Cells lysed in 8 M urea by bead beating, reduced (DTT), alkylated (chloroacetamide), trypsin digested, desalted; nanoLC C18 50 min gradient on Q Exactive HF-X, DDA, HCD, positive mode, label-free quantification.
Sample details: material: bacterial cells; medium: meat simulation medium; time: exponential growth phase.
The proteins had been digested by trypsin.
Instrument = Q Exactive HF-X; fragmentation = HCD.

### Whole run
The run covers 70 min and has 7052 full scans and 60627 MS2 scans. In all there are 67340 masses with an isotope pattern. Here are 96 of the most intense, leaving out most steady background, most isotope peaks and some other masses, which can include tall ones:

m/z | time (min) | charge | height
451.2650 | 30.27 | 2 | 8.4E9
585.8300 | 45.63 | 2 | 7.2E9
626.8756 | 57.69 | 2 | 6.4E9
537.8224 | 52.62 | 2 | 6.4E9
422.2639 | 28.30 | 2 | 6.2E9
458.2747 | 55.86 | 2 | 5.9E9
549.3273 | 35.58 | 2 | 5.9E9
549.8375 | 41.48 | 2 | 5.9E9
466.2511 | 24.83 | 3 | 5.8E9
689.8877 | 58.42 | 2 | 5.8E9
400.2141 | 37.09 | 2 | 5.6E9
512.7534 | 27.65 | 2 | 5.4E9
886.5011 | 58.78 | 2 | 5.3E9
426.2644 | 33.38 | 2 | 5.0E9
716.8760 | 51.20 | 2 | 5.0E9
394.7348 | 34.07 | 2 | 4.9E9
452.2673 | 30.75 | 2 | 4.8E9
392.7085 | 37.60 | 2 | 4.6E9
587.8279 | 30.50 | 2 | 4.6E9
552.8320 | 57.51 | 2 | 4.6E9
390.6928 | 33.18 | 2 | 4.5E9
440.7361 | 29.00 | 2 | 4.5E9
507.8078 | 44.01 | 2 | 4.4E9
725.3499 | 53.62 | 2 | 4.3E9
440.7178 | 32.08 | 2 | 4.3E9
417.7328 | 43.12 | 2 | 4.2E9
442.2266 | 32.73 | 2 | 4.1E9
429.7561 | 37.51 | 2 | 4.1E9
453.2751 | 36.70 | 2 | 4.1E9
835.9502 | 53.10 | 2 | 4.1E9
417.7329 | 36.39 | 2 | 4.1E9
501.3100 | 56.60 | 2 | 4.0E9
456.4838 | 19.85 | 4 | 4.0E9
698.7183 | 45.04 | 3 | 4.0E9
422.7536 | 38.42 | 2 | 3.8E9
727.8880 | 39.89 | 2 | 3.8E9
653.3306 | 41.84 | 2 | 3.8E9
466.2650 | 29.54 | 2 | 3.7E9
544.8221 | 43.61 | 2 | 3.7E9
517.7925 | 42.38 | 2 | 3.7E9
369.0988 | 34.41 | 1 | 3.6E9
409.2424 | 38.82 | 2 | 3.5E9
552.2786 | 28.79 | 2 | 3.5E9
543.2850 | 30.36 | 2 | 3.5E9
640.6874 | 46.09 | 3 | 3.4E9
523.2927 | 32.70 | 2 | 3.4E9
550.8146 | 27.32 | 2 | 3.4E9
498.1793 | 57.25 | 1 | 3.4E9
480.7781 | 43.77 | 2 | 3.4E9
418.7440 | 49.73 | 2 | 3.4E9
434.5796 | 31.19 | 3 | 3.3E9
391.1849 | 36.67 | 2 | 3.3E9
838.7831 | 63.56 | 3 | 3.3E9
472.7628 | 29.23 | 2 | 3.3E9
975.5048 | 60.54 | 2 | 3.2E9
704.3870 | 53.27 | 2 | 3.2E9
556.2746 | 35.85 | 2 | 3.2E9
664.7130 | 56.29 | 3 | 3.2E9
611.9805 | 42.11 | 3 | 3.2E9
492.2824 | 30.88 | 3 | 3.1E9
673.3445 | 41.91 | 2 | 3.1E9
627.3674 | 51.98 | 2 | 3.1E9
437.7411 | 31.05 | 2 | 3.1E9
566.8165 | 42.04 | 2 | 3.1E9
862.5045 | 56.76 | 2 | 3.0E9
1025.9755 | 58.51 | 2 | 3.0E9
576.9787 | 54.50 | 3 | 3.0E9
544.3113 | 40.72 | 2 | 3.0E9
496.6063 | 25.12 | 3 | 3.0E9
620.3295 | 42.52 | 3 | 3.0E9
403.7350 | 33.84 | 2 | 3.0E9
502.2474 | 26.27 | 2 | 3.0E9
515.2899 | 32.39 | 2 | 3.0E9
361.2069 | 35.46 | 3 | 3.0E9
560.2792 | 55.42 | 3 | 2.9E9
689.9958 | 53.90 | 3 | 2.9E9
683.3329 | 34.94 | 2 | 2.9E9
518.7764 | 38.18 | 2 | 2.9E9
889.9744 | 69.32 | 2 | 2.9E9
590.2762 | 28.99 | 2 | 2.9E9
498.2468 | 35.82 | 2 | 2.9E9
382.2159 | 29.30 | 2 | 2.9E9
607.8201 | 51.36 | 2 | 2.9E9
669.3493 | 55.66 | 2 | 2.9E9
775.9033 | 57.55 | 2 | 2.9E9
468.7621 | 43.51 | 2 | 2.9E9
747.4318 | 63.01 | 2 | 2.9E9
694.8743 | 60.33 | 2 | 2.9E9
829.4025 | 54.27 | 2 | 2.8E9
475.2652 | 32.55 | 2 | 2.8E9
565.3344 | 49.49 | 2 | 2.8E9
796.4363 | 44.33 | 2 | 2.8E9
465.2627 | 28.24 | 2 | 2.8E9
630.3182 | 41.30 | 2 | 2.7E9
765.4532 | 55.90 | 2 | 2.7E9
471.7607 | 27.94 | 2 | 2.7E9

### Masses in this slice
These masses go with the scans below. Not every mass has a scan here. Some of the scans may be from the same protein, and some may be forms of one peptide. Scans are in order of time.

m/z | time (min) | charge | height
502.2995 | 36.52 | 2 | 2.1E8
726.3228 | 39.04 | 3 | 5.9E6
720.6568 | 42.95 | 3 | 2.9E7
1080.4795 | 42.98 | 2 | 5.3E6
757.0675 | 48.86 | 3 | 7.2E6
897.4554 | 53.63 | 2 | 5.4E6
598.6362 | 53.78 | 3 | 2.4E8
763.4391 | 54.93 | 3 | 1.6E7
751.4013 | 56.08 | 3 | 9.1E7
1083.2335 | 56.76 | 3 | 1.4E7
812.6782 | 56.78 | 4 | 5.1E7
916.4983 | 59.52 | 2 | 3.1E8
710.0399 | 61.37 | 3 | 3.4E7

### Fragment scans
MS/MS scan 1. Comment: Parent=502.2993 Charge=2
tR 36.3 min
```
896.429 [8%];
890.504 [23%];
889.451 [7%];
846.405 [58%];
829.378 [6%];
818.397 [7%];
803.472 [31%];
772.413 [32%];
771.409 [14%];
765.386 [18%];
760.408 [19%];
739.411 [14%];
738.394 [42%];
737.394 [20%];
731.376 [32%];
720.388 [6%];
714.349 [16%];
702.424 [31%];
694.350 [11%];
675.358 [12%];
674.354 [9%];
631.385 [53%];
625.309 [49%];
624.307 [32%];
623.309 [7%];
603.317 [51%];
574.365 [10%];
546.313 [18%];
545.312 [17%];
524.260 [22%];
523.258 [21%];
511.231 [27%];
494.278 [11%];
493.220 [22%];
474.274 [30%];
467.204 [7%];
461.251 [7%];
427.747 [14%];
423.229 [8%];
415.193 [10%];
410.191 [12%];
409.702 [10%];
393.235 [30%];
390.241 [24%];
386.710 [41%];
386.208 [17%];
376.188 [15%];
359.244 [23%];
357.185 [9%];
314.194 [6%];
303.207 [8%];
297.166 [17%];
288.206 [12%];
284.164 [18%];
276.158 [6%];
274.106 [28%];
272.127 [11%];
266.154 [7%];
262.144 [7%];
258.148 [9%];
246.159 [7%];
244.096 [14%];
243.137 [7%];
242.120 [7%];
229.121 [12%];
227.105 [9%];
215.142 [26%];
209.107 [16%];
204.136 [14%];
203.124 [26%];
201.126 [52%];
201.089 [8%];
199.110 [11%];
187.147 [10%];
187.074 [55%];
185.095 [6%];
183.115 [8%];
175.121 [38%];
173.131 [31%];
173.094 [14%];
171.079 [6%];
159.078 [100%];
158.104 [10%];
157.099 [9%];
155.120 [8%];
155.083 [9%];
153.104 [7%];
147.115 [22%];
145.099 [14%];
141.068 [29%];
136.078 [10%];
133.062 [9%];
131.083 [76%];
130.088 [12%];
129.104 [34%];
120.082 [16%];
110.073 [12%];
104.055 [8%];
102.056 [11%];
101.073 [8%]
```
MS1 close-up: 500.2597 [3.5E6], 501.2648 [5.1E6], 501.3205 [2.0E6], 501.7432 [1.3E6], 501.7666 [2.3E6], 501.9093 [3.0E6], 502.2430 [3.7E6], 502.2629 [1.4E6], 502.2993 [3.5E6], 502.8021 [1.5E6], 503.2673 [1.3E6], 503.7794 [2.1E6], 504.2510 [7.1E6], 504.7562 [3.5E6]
Call: LSTAGAISVGK
ID confidence: 99%
Close rivals: nothing close
Protein: Glutamyl-tRNA(Gln) amidotransferase subunit A (gatA, A0AB35G2T6)
Fragment assignments:
mz,ion
631.385,y7
201.126,b2
129.104,y1-H2O
702.424,y8
173.131,a2
803.472,y9
393.235,y9-H2O++
390.241,y4
890.504,y10
147.115,y1
284.164,b3-H2O
204.136,y2
130.088,y1-NH3
574.365,y6
303.207,y3
183.115,b2-H2O
Looks chimeric with: HASNTPMAAEAFEK, 3+, precursor 501.91. Ions: b2 209.107, y2 276.158, y3 423.229, b5 511.231, y5 623.309, y6 694.350, y7 765.386, y8 896.429

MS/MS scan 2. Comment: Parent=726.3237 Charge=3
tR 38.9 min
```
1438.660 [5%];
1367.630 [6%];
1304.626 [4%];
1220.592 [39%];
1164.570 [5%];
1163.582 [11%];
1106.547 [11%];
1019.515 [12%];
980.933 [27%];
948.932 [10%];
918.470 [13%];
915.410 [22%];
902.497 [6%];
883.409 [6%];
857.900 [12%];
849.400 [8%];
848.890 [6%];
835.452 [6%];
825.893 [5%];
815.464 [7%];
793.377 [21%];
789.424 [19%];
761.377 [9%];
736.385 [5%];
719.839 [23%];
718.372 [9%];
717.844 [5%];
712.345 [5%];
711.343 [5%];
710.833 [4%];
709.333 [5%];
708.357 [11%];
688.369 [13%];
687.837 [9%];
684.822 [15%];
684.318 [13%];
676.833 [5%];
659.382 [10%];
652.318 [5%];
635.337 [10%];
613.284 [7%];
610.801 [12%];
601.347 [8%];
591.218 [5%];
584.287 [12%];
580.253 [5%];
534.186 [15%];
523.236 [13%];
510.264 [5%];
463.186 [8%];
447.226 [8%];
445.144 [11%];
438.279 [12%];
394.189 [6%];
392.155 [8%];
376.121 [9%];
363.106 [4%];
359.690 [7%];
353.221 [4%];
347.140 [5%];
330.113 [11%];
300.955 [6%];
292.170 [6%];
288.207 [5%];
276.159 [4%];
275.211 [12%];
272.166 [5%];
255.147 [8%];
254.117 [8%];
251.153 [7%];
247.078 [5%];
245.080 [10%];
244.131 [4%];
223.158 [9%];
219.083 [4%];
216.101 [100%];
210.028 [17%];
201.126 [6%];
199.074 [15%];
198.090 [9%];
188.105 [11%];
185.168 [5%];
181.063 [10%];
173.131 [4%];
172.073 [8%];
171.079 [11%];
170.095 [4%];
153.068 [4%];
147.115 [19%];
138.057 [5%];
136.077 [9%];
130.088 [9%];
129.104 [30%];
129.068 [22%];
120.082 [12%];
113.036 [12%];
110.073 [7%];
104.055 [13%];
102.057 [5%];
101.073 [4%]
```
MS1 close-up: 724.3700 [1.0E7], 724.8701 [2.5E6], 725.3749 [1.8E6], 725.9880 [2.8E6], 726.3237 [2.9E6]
Call: TNMDEFAM[Oxidation]GGSTETSYYKK selected as M+1
ID confidence: 99%
Close rivals: nothing close
Protein: Glutamyl-tRNA(Gln) amidotransferase subunit A (gatA, A0AB35G2T6)
Fragment assignments:
mz,ion
216.101,b2
1220.592,y11
129.104,y1-H2O
980.933,y17++
719.839,y13++
915.410,y16++
793.377,y14++
789.424,y6
147.115,y1
199.074,b2-NH3
684.822,y12++ M+1
104.055,Imm-M
918.470,y7
684.318,y12++
688.369,y5
1019.515,y8
610.801,y11++
857.900,y15++
438.279,y3
275.211,y2
120.082,Imm-F
445.144,b4-NH3
188.105,a2
1106.547,y9
1163.582,y10
330.113,b3-NH3
948.932,y17-CH4SO++
245.080,int. DE
136.077,Imm-Y
376.121,int. MDE
130.088,y1-NH3
198.090,b2-H2O
687.837,y13-CH4SO++
761.377,y14-CH4SO++
463.186,int. DEFA
601.347,y4
883.409,y16-CH4SO++
292.170,int. YK
1367.630,y12
848.890,y15-H2O++
347.140,b3
591.218,b5
652.318,y12-CH4SO++
247.078,int. MD
510.264,y8++
1438.660,y13
102.057,Imm-E
825.893,y15-CH4SO++
219.083,int. AM[Oxidation]
710.833,y13-H2O++

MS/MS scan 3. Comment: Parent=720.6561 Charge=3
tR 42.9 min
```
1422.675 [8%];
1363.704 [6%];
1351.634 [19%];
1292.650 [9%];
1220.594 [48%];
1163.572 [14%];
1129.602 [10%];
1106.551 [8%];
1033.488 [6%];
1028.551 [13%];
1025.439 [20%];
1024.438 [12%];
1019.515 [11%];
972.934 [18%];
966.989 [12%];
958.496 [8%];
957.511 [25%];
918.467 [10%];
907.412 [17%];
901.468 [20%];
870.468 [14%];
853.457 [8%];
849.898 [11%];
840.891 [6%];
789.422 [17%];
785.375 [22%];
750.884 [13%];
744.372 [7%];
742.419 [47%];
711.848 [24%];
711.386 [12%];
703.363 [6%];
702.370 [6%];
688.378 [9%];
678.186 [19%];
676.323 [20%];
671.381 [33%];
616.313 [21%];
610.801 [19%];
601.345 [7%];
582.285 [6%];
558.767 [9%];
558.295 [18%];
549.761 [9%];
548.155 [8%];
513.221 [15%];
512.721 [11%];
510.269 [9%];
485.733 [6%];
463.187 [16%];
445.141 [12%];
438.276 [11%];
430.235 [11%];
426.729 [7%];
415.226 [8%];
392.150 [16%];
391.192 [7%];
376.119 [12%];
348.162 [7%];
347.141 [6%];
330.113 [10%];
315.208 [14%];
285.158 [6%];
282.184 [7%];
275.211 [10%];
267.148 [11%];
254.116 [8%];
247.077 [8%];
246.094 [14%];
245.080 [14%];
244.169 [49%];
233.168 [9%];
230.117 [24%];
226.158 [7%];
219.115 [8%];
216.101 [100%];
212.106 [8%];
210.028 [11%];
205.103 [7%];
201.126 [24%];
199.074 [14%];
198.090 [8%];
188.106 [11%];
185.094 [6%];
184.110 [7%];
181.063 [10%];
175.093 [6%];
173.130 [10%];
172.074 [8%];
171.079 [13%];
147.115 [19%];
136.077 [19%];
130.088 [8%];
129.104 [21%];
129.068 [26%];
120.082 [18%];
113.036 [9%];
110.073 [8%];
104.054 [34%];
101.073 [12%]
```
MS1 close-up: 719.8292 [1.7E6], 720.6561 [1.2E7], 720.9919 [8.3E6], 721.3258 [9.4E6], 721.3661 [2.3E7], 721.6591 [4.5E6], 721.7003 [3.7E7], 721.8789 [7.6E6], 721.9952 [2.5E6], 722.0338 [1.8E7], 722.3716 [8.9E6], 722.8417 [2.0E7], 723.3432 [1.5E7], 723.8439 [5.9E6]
Call: TNMDEFAMGGSTETSYYKK
ID confidence: 99%
Close rivals: nothing close
Protein: Glutamyl-tRNA(Gln) amidotransferase subunit A (gatA, A0AB35G2T6)
Fragment assignments:
mz,ion
216.101,b2
1220.594,y11
104.054,Imm-M
785.375,y14++
129.104,y1-H2O
676.323,y12++
147.115,y1
610.801,y11++
136.077,Imm-Y
1351.634,y12
120.082,Imm-F
972.934,y17++
789.422,y6
907.412,y16++
463.187,int. DEFA
392.150,int. DEF
246.094,int. MGG
1163.572,y10
199.074,b2-NH3
445.141,b4-NH3
376.119,int. MDE
849.898,y15++
1019.515,y8
188.106,a2
438.276,y3
275.211,y2
918.467,y7
330.113,b3-NH3
688.378,y5
1106.551,y9
1422.675,y13
130.088,y1-NH3
198.090,b2-H2O
348.162,int. EFA
601.345,y4
347.141,b3
840.891,y15-H2O++
582.285,y10++
Looks chimeric with: AGTMTTVHAYTASQALQDAPK, 3+, precursor 721.37. Ions: b2 129.068, b3 230.117, y2 244.169, y3 315.208, y4 430.235, y5 558.295, y6 671.381, y7 742.419, y9 957.511, y10 1028.551, b10 1033.488, y11 1129.602, y13 1363.704

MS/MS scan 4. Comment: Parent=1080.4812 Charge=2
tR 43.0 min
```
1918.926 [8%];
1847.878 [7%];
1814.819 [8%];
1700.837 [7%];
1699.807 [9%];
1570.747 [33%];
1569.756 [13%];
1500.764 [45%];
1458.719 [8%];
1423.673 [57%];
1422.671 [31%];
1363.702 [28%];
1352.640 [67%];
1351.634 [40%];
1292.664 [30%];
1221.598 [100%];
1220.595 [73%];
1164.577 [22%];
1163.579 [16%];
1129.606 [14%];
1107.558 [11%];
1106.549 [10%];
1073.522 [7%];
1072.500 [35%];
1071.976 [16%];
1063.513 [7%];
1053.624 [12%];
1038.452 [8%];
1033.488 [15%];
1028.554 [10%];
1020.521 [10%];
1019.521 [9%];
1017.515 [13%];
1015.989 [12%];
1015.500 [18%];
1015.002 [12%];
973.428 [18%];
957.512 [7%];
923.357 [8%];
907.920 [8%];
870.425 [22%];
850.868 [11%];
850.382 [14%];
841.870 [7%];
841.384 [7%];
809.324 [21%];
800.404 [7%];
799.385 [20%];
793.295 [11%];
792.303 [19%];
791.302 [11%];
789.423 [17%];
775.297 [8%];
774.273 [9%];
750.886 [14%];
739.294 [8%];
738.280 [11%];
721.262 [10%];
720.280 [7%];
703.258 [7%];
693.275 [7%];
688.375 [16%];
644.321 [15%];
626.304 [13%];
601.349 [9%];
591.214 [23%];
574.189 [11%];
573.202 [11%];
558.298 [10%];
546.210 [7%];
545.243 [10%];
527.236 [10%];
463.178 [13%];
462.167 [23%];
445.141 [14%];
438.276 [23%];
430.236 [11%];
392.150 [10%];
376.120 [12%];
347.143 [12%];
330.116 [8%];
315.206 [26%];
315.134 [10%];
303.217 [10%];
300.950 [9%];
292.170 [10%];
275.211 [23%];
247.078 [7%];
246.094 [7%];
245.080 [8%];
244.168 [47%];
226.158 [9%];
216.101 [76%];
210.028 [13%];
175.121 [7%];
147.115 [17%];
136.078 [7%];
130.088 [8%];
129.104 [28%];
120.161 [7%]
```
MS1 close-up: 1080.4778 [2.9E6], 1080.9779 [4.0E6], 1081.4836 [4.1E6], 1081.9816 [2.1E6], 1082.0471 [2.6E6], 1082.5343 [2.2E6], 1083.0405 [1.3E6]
Same neutral mass as scan 3, in a different charge state and at about the same time. Shared peaks include that scan's y5, y6, y8, y9, y10, y11, y12 and y13.
Call: TNMDEFAMGGSTETSYYKK
ID confidence: 99%
Close rivals: nothing close
Protein: Glutamyl-tRNA(Gln) amidotransferase subunit A (gatA, A0AB35G2T6)
Fragment assignments:
mz,ion
1221.598,y11 M+1
216.101,b2
1220.595,y11
1351.634,y12
1422.671,y13
129.104,y1-H2O
438.276,y3
591.214,b5
462.167,b4
275.211,y2
1164.577,y10 M+1
809.324,b7
792.303,b7-NH3
789.423,y6
147.115,y1
1071.976,prec-NH3++
688.375,y5
1163.579,y10
445.141,b4-NH3
1569.756,y14
376.120,int. MDE
347.143,b3
738.280,b6
1107.558,y9 M+1
574.189,b5-NH3
573.202,b5-H2O
721.262,b6-NH3
1020.521,y8 M+1
1106.549,y9
392.150,int. DEF
1019.521,y8
330.116,b3-NH3
130.088,y1-NH3
841.384,y15-NH3++
136.078,Imm-Y
246.094,int. MGG
720.280,b6-H2O

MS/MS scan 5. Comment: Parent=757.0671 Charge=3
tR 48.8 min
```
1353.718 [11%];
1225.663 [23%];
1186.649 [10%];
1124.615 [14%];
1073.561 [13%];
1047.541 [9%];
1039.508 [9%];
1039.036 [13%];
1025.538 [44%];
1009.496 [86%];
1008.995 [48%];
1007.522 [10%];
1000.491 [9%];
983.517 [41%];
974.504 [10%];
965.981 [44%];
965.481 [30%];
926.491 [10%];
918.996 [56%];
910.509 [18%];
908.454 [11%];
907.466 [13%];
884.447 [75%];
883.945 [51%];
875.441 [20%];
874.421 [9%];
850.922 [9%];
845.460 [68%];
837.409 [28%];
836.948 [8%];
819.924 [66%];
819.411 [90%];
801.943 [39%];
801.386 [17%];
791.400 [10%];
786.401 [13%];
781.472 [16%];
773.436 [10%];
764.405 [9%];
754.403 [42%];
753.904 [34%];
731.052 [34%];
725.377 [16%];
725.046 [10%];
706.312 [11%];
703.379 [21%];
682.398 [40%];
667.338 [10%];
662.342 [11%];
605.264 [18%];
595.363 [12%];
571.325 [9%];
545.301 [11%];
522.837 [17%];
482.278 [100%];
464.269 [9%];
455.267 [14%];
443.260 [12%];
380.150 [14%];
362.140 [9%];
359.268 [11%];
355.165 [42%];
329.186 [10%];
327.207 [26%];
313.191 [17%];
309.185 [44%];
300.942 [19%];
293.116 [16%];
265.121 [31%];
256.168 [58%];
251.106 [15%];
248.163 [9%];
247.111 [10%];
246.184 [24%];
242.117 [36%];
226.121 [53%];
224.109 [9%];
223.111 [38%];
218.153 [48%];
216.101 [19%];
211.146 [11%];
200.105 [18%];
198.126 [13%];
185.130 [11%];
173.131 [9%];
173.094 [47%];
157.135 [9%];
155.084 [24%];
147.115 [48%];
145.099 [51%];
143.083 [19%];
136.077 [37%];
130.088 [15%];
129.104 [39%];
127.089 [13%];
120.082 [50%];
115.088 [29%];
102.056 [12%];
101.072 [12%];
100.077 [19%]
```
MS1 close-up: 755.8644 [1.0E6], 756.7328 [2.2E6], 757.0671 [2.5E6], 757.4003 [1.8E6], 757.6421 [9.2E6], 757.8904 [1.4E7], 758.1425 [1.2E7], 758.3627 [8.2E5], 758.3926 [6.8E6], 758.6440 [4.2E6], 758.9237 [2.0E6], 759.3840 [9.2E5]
Call: AAIAQLEAM[Oxidation]GATVDEVSLPHTK selected as M+1
ID confidence: 99%
Close rivals: nothing close
Protein: a variant or close relative of Glutamyl-tRNA(Gln) amidotransferase subunit A (gatA, A0AB35G2T6)
Fragment assignments:
mz,ion
482.278,y4
256.168,b3
147.115,y1
1025.538,y9
754.403,y15-CH4SO++
682.398,y6
129.104,y1-H2O
115.088,a2
327.207,b4
1225.663,y11
143.083,b2
910.509,y8
313.191,int. IAQ
781.472,y7
130.088,y1-NH3
1124.615,y10
455.267,b5
786.401,y15++
907.466,y17++
101.072,Imm-Q
102.056,Imm-E
595.363,y5
1353.718,y13
1007.522,y9-H2O
329.186,int. GATV
464.269,y4-H2O
850.922,y16++
248.163,y2

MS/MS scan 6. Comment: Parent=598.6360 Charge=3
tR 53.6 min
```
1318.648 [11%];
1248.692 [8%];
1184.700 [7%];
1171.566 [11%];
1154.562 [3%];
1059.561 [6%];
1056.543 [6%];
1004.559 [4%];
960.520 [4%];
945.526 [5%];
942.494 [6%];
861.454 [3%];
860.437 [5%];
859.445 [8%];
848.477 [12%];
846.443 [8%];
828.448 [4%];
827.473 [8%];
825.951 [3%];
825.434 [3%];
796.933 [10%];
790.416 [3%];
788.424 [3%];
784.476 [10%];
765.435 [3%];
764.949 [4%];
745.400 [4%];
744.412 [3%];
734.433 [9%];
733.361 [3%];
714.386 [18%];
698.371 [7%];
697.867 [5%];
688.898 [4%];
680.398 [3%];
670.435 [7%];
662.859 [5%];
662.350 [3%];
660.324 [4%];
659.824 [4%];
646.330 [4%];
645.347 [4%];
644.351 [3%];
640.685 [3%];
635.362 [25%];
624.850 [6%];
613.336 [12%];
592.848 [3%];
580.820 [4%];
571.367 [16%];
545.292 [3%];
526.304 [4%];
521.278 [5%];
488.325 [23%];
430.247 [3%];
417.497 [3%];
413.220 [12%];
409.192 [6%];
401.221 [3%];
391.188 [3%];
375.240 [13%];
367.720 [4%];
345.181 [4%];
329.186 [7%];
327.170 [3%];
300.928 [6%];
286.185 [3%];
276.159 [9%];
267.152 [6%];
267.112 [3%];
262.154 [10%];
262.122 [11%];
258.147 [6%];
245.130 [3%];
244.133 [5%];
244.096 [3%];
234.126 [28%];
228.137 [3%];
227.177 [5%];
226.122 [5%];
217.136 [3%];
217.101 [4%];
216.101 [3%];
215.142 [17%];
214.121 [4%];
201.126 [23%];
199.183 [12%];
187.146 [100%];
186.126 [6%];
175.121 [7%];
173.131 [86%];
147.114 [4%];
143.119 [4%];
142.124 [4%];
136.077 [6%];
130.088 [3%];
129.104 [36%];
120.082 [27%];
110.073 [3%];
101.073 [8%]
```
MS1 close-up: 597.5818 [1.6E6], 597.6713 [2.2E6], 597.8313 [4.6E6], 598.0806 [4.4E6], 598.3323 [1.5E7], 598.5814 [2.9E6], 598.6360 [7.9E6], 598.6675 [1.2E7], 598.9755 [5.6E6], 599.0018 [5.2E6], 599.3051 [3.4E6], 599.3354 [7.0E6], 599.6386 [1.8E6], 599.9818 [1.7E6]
Call: TINFFDNDLTSLHEK
ID confidence: 99%
Close rivals: nothing close
Protein: Glutamyl-tRNA(Gln) amidotransferase subunit A (gatA, A0AB35G2T6)
Fragment assignments:
mz,ion
187.146,a2
129.104,y1-H2O
120.082,Imm-F
714.386,y6
215.142,b2
413.220,y3
613.336,y5
1171.566,y10
1318.648,y11
276.159,y2
827.473,y7
329.186,b3
258.147,y2-H2O
942.494,y8
1056.543,y9
409.192,int. NFF
660.324,y11++ M+1
659.824,y11++
147.114,y1
526.304,y4
110.073,Imm-H
733.361,y12++
130.088,y1-NH3
Looks chimeric with: SLTDKPFGVNVM[Oxidation]LLSR, 3+, precursor 598.33. Ions: y1 175.121, b2 201.126, y2 262.154, y3 375.240, y4 488.325, y5 635.362, y6 734.433, b8 846.443, y7 848.477, b10 1059.561, y11 1248.692

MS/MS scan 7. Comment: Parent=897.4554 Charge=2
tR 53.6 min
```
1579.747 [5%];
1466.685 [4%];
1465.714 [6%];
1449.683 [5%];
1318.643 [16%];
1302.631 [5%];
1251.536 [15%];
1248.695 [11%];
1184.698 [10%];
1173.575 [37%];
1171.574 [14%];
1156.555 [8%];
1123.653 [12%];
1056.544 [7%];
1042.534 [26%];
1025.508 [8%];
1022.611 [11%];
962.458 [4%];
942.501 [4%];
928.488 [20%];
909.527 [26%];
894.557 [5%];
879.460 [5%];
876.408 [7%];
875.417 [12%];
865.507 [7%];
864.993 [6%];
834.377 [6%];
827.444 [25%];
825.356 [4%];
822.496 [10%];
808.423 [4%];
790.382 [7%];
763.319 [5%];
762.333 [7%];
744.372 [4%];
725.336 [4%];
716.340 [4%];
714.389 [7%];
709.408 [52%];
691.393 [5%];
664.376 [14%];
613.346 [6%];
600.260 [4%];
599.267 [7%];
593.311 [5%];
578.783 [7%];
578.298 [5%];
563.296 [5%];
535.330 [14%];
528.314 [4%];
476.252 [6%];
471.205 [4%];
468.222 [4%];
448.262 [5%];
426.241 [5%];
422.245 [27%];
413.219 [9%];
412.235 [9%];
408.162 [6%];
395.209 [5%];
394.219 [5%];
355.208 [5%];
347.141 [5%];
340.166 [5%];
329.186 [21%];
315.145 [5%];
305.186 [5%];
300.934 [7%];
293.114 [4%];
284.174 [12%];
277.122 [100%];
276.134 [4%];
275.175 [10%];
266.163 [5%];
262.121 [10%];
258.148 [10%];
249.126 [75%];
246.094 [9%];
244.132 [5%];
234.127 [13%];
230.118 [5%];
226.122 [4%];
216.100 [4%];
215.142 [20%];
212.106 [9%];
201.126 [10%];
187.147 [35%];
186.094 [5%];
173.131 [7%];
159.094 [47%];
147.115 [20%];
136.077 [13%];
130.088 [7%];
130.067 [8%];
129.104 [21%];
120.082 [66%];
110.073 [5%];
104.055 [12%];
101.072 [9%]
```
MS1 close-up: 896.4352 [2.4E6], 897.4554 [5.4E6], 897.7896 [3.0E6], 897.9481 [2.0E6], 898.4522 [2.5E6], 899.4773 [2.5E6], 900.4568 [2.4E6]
Same neutral mass as scan 6, at another charge and at about the same time. Shared peaks include that scan's b3, y1, y3, y6, y8, y9, y10 and y11.
Call: TINFFDNDLTSLHEK
ID confidence: 90%
Close rivals: nothing close
Protein: Glutamyl-tRNA(Gln) amidotransferase subunit A (gatA, A0AB35G2T6)
Fragment assignments:
mz,ion
120.082,Imm-F
187.147,a2
129.104,y1-H2O
329.186,b3
147.115,y1
215.142,b2
1318.643,y11
1171.574,y10
258.148,y2-H2O
413.219,y3
790.382,y13++
714.389,y6
130.088,y1-NH3
1056.544,y9
476.252,b4
1465.714,y12
1579.747,y13
110.073,Imm-H
395.209,y3-H2O
448.262,a4
942.501,y8

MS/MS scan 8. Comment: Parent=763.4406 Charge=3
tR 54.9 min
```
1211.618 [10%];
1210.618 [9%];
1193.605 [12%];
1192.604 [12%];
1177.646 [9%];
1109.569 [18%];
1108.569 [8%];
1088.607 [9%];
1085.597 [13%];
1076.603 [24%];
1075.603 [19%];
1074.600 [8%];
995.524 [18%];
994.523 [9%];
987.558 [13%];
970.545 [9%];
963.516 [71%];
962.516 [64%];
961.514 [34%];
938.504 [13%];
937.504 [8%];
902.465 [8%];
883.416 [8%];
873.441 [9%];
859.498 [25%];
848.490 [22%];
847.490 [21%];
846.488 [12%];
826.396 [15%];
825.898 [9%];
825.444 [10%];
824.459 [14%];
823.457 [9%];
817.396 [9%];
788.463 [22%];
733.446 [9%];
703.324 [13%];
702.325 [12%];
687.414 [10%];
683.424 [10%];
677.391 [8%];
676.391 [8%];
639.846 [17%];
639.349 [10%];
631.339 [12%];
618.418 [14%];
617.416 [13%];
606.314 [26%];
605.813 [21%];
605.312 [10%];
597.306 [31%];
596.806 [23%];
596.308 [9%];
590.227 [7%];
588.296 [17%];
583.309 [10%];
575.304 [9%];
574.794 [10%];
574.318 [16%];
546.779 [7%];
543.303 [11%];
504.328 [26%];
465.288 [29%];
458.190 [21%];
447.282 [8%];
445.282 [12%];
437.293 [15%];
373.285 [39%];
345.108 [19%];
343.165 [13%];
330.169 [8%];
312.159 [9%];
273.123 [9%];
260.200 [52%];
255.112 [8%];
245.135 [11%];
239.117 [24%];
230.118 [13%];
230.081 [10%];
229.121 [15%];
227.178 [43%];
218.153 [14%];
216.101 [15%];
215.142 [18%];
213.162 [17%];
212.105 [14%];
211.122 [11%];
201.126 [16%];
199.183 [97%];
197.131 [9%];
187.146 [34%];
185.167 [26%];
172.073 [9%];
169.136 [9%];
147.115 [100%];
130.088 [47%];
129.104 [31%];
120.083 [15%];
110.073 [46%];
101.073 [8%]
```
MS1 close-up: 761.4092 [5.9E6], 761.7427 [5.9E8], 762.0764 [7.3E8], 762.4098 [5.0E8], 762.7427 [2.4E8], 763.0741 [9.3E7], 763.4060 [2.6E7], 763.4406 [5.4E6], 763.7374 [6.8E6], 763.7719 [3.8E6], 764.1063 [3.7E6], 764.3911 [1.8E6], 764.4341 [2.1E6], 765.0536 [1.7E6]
Call: LVNKDISTVDLTQATLENIAK selected as M+2
ID confidence: 99%
Close rivals: nothing close
Protein: Glutamyl-tRNA(Gln) amidotransferase subunit A (gatA, A0AB35G2T6)
Fragment assignments:
mz,ion
147.115,y1
130.088,y1-NH3
129.104,y1-H2O
185.167,a2
859.498,y8
788.463,y7
213.162,b2
201.126,y2-NH3
437.293,b4-H2O
218.153,y2
1085.597,b10
987.558,y9
445.282,y4
543.303,b10++
687.414,y6
683.424,b6
312.159,int. DLT-H2O
1088.607,y10
101.073,Imm-Q
330.169,int. DLT

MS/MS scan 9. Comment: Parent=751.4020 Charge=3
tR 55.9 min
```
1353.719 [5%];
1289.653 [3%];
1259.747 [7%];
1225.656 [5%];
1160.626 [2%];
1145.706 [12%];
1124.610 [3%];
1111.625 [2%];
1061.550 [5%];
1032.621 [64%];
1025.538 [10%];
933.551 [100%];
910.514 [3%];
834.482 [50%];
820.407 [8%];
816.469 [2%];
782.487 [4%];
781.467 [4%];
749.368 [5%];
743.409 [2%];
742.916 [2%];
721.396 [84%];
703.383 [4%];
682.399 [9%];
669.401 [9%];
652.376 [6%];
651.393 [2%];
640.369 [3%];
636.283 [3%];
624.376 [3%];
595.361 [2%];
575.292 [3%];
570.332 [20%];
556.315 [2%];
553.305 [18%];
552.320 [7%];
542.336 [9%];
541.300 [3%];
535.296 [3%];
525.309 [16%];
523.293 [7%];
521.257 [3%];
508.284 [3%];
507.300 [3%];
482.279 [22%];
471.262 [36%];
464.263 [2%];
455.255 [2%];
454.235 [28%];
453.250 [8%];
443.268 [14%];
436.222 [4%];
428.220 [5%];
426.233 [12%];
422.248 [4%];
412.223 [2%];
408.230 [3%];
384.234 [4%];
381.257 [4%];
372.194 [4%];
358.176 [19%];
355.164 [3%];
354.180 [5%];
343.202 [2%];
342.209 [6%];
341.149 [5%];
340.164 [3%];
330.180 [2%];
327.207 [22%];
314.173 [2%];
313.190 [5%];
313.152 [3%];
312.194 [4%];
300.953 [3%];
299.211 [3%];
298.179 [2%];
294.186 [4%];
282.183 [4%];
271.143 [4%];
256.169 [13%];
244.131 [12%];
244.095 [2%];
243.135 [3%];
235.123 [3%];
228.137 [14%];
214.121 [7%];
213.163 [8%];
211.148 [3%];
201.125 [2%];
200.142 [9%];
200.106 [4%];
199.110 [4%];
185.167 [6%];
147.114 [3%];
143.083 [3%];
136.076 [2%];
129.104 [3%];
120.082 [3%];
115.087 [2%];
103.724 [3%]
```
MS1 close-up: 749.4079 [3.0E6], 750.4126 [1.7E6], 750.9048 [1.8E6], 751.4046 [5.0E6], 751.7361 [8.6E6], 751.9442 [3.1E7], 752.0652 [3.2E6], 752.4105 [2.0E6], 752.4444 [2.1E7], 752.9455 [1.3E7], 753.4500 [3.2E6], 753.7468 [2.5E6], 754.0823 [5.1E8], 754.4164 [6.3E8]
Call: AAIAQLEAMGATVDEVSLPHTK
ID confidence: 90%
Close rivals: nothing close
Protein: a variant or close relative of Glutamyl-tRNA(Gln) amidotransferase subunit A (gatA, A0AB35G2T6)
Fragment assignments:
mz,ion
327.207,b4
482.279,y4
256.169,b3
1025.538,y9
682.399,y6
1353.719,y13
1225.656,y11
781.467,y7
143.083,b2
147.114,y1
910.514,y8
299.211,a4
1124.610,y10
129.104,y1-H2O
595.361,y5
115.087,a2
464.263,y4-H2O
Looks chimeric with: SGVNLVVLPTTQFK, 2+, precursor 751.95. Ions: b3 244.131, y2 294.186, b4 358.176, y3 422.248, b5 471.262, y4 523.293, b6 570.332, b7 669.401, y6 721.396, b8 782.487, y7 834.482, y8 933.551, y9 1032.621, y10 1145.706, y11 1259.747

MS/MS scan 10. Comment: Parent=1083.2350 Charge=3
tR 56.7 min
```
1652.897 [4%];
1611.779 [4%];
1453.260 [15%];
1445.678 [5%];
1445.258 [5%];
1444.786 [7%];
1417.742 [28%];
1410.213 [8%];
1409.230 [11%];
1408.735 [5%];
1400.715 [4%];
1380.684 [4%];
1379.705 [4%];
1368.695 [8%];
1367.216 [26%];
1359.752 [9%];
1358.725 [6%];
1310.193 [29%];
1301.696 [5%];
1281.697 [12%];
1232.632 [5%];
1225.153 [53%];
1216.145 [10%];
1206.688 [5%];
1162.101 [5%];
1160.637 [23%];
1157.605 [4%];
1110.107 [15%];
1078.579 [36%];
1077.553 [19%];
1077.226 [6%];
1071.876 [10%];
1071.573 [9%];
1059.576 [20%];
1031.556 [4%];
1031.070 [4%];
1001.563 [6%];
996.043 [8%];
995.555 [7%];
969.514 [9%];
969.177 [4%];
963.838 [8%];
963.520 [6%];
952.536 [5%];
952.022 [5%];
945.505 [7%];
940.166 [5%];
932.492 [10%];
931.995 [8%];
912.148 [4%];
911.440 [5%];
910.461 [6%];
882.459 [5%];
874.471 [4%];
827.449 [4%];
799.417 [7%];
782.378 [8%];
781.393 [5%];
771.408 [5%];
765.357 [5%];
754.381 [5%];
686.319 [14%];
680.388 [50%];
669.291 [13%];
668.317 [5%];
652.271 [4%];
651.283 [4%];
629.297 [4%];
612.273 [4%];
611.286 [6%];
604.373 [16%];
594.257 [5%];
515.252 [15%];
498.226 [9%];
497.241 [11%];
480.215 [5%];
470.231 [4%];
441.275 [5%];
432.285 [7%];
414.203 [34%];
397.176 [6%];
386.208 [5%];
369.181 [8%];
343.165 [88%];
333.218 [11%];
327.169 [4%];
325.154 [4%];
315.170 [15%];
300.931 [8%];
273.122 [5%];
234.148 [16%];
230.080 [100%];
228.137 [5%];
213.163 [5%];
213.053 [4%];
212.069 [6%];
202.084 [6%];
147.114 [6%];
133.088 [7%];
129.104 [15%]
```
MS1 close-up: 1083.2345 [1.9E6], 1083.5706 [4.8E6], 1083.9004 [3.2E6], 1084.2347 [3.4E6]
Call: DNLATNGIETTGASHILEGFKPVYDATVVSK
ID confidence: 99%
Close rivals: nothing close
Protein: Glutamyl-tRNA(Gln) amidotransferase subunit A (gatA, A0AB35G2T6)
Fragment assignments:
mz,ion
230.080,b2
343.165,b3
1225.153,y23++
1078.579,y10
414.203,b4
1310.193,y25++
1417.742,y27++
1367.216,y26++
1160.637,y22++
1059.576,y20++
1077.553,prec-NH3+++
604.373,y6
234.148,y2
315.170,a3
1453.260,y28++
1110.107,y21++
129.104,y1-H2O
515.252,b5
686.319,b7
669.291,b7-NH3
1281.697,y24++
497.241,b5-H2O
333.218,y3
1409.230,y27-NH3++
1216.145,y23-H2O++
498.226,b5-NH3
969.514,y28+++ M+1
782.378,b8-NH3
995.555,y18++
432.285,y4
799.417,b8
1358.725,y26-NH3++
611.286,b6-H2O
397.176,b4-NH3
1077.226,prec-H2O+++
212.069,b2-H2O
963.520,y9-H2O
147.114,y1
202.084,a2
910.461,b18-H2O++
952.022,y17++
781.393,b8-H2O
1301.696,y25-NH3++
228.137,int. NL
1206.688,y11
1408.735,y27-H2O++
386.208,a4
771.408,a8
668.317,b7-H2O
882.459,y8
273.122,int. TNG
612.273,b6-NH3
969.177,y28+++
1652.897,y15
629.297,b6
1031.070,y19++
325.154,b3-H2O
213.053,b2-NH3

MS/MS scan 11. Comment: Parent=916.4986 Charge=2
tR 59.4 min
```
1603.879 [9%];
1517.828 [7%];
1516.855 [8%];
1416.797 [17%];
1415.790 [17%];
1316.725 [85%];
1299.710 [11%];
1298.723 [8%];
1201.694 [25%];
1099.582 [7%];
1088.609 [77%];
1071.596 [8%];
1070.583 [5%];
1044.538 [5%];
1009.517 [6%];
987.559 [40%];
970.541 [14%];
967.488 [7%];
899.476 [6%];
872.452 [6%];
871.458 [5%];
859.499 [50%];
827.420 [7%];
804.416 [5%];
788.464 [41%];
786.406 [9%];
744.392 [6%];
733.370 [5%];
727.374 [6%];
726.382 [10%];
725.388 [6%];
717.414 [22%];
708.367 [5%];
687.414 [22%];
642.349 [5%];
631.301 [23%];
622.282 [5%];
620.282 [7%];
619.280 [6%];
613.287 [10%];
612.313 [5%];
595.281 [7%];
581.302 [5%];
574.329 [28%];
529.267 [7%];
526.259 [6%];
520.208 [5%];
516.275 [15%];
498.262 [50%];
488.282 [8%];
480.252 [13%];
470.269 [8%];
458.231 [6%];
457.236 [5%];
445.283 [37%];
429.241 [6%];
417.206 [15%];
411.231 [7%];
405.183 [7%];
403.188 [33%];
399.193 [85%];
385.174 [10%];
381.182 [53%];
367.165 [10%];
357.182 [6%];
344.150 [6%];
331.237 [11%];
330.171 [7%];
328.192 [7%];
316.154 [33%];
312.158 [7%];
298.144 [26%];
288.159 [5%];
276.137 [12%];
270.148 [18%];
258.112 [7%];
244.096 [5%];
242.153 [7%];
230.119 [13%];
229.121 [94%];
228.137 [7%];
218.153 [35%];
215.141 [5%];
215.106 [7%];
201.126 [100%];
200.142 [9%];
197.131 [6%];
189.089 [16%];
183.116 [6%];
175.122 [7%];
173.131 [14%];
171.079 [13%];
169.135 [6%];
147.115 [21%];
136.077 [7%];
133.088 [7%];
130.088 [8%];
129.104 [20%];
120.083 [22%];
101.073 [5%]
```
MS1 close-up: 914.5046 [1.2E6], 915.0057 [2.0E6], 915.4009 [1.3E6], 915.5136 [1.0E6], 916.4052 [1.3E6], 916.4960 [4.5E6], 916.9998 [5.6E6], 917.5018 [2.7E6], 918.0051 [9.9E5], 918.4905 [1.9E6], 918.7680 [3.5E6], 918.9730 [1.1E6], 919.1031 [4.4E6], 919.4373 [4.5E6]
Call: DISTVDLTQATLENIAK
ID confidence: 99%
Close rivals: nothing close
Protein: Glutamyl-tRNA(Gln) amidotransferase subunit A (gatA, A0AB35G2T6)
Fragment assignments:
mz,ion
201.126,a2
229.121,b2
1316.725,y12
399.193,b4-H2O
1088.609,y10
498.262,b5-H2O
859.499,y8
788.464,y7
987.559,y9
445.283,y4
218.153,y2
316.154,b3
403.188,int. STVD
574.329,y5
298.144,b3-H2O
1201.694,y11
631.301,b6
687.414,y6
147.115,y1
129.104,y1-H2O
1416.797,y13 M+1
1415.790,y13
189.089,int. ST
417.206,b4
516.275,b5
970.541,y9-NH3
171.079,int. ST-H2O
230.119,int. TQ
331.237,y3
726.382,b7-H2O
613.287,b6-H2O
200.142,y2-H2O
1603.879,y15
1298.723,y12-H2O
488.282,a5
470.269,int. LENI
130.088,y1-NH3
1516.855,y14
328.192,int. VDL
215.106,int. VD
312.158,int. DLT-H2O
228.137,int. NI
330.171,int. DLT
827.420,b8-H2O
357.182,int. LEN
744.392,b7
429.241,int. TVDL
458.231,int. DLTQ
197.131,int. LT-H2O
288.159,a3
1044.538,b10
215.141,int. LT
101.073,Imm-Q
244.096,int. EN

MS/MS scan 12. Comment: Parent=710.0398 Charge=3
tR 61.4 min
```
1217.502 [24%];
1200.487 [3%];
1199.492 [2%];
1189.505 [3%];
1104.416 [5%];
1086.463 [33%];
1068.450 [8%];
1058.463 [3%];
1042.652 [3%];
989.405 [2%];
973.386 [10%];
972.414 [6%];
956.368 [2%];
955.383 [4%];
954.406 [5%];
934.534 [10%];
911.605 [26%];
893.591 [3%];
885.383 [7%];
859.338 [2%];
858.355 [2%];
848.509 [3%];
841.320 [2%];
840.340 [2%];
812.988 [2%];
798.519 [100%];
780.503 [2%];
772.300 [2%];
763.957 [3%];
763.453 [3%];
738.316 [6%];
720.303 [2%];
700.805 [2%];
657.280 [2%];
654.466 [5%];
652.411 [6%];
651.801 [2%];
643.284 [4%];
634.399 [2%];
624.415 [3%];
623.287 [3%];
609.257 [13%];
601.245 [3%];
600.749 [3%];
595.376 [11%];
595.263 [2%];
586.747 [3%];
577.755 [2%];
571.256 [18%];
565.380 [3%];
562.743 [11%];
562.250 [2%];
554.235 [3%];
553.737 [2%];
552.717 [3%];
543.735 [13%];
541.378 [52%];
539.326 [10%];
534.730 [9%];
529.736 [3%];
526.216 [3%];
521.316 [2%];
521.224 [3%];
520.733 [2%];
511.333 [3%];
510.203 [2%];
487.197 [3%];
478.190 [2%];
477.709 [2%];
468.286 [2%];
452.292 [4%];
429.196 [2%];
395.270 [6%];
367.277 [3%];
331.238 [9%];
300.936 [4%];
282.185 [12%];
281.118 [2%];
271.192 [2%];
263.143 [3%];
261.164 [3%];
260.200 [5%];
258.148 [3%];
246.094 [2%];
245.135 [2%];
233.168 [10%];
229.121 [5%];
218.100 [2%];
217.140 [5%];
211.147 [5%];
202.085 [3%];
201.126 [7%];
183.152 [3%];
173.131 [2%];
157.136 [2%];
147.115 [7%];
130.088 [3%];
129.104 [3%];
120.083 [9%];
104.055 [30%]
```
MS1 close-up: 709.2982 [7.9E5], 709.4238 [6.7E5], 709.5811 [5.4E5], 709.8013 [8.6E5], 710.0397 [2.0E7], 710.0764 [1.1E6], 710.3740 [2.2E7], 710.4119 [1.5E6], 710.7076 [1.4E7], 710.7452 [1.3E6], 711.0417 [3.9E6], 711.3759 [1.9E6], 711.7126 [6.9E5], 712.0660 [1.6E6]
Call: IDEQHDFSNMLSGLPLALK
ID confidence: 99%
Close rivals: nothing close
Protein: Glutamyl-tRNA(Gln) amidotransferase subunit A (gatA, A0AB35G2T6)
Fragment assignments:
mz,ion
798.519,y8
541.378,y5
1086.463,b9
104.055,Imm-M
911.605,y9
1217.502,b10
543.735,b9++
609.257,b10++
282.185,int. PLA
331.238,y3
120.083,Imm-F
534.730,b9-H2O++
1068.450,b9-H2O
147.115,y1
885.383,b7
201.126,a2
972.414,b8
738.316,b6
395.270,int. LPLA
229.121,b2
260.200,y2
654.466,y6
211.147,int. LP
217.140,int. ML-CO
954.406,b8-H2O
955.383,b8-NH3
258.148,int. LSG
129.104,y1-H2O
183.152,int. LP-CO
623.287,b5
487.197,int. HDFS
1042.652,y10
893.591,y9-H2O
202.085,int. SN
130.088,y1-NH3
1189.505,a10
1058.463,a9
1200.487,b10-NH3
510.203,int. DEQH
218.100,int. NM-CO
245.135,int. ML
700.805,b12-NH3++
271.192,y5++
1199.492,b10-H2O
246.094,int. NM
780.503,y8-H2O
477.709,b8-H2O++
720.303,b6-H2O
657.280,b11-NH3++

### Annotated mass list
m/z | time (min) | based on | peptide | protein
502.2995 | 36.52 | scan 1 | LSTAGAISVGK | gatA
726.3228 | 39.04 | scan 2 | TNMDEFAM[Oxidation]GGSTETSYYKK selected as M+1 | gatA
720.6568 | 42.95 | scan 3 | TNMDEFAMGGSTETSYYKK | gatA
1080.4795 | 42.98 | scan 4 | TNMDEFAMGGSTETSYYKK | gatA
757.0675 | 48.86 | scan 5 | AAIAQLEAM[Oxidation]GATVDEVSLPHTK selected as M+1 | a variant or close relative of gatA
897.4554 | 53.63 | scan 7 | TINFFDNDLTSLHEK | gatA
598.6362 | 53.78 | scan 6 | TINFFDNDLTSLHEK | gatA
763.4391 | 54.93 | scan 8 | LVNKDISTVDLTQATLENIAK selected as M+2 | gatA
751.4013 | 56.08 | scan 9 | AAIAQLEAMGATVDEVSLPHTK | a variant or close relative of gatA
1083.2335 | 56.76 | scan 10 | DNLATNGIETTGASHILEGFKPVYDATVVSK | gatA
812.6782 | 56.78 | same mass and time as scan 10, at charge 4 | DNLATNGIETTGASHILEGFKPVYDATVVSK | gatA
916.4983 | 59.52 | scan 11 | DISTVDLTQATLENIAK | gatA
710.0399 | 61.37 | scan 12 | IDEQHDFSNMLSGLPLALK | gatA

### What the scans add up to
- Scans 1, 2, 3, 4, 5, 6, 7, 8, 9, 10, 11 and 12: 8 peptides of Glutamyl-tRNA(Gln) amidotransferase subunit A (gatA, A0AB35G2T6) or of its close relatives.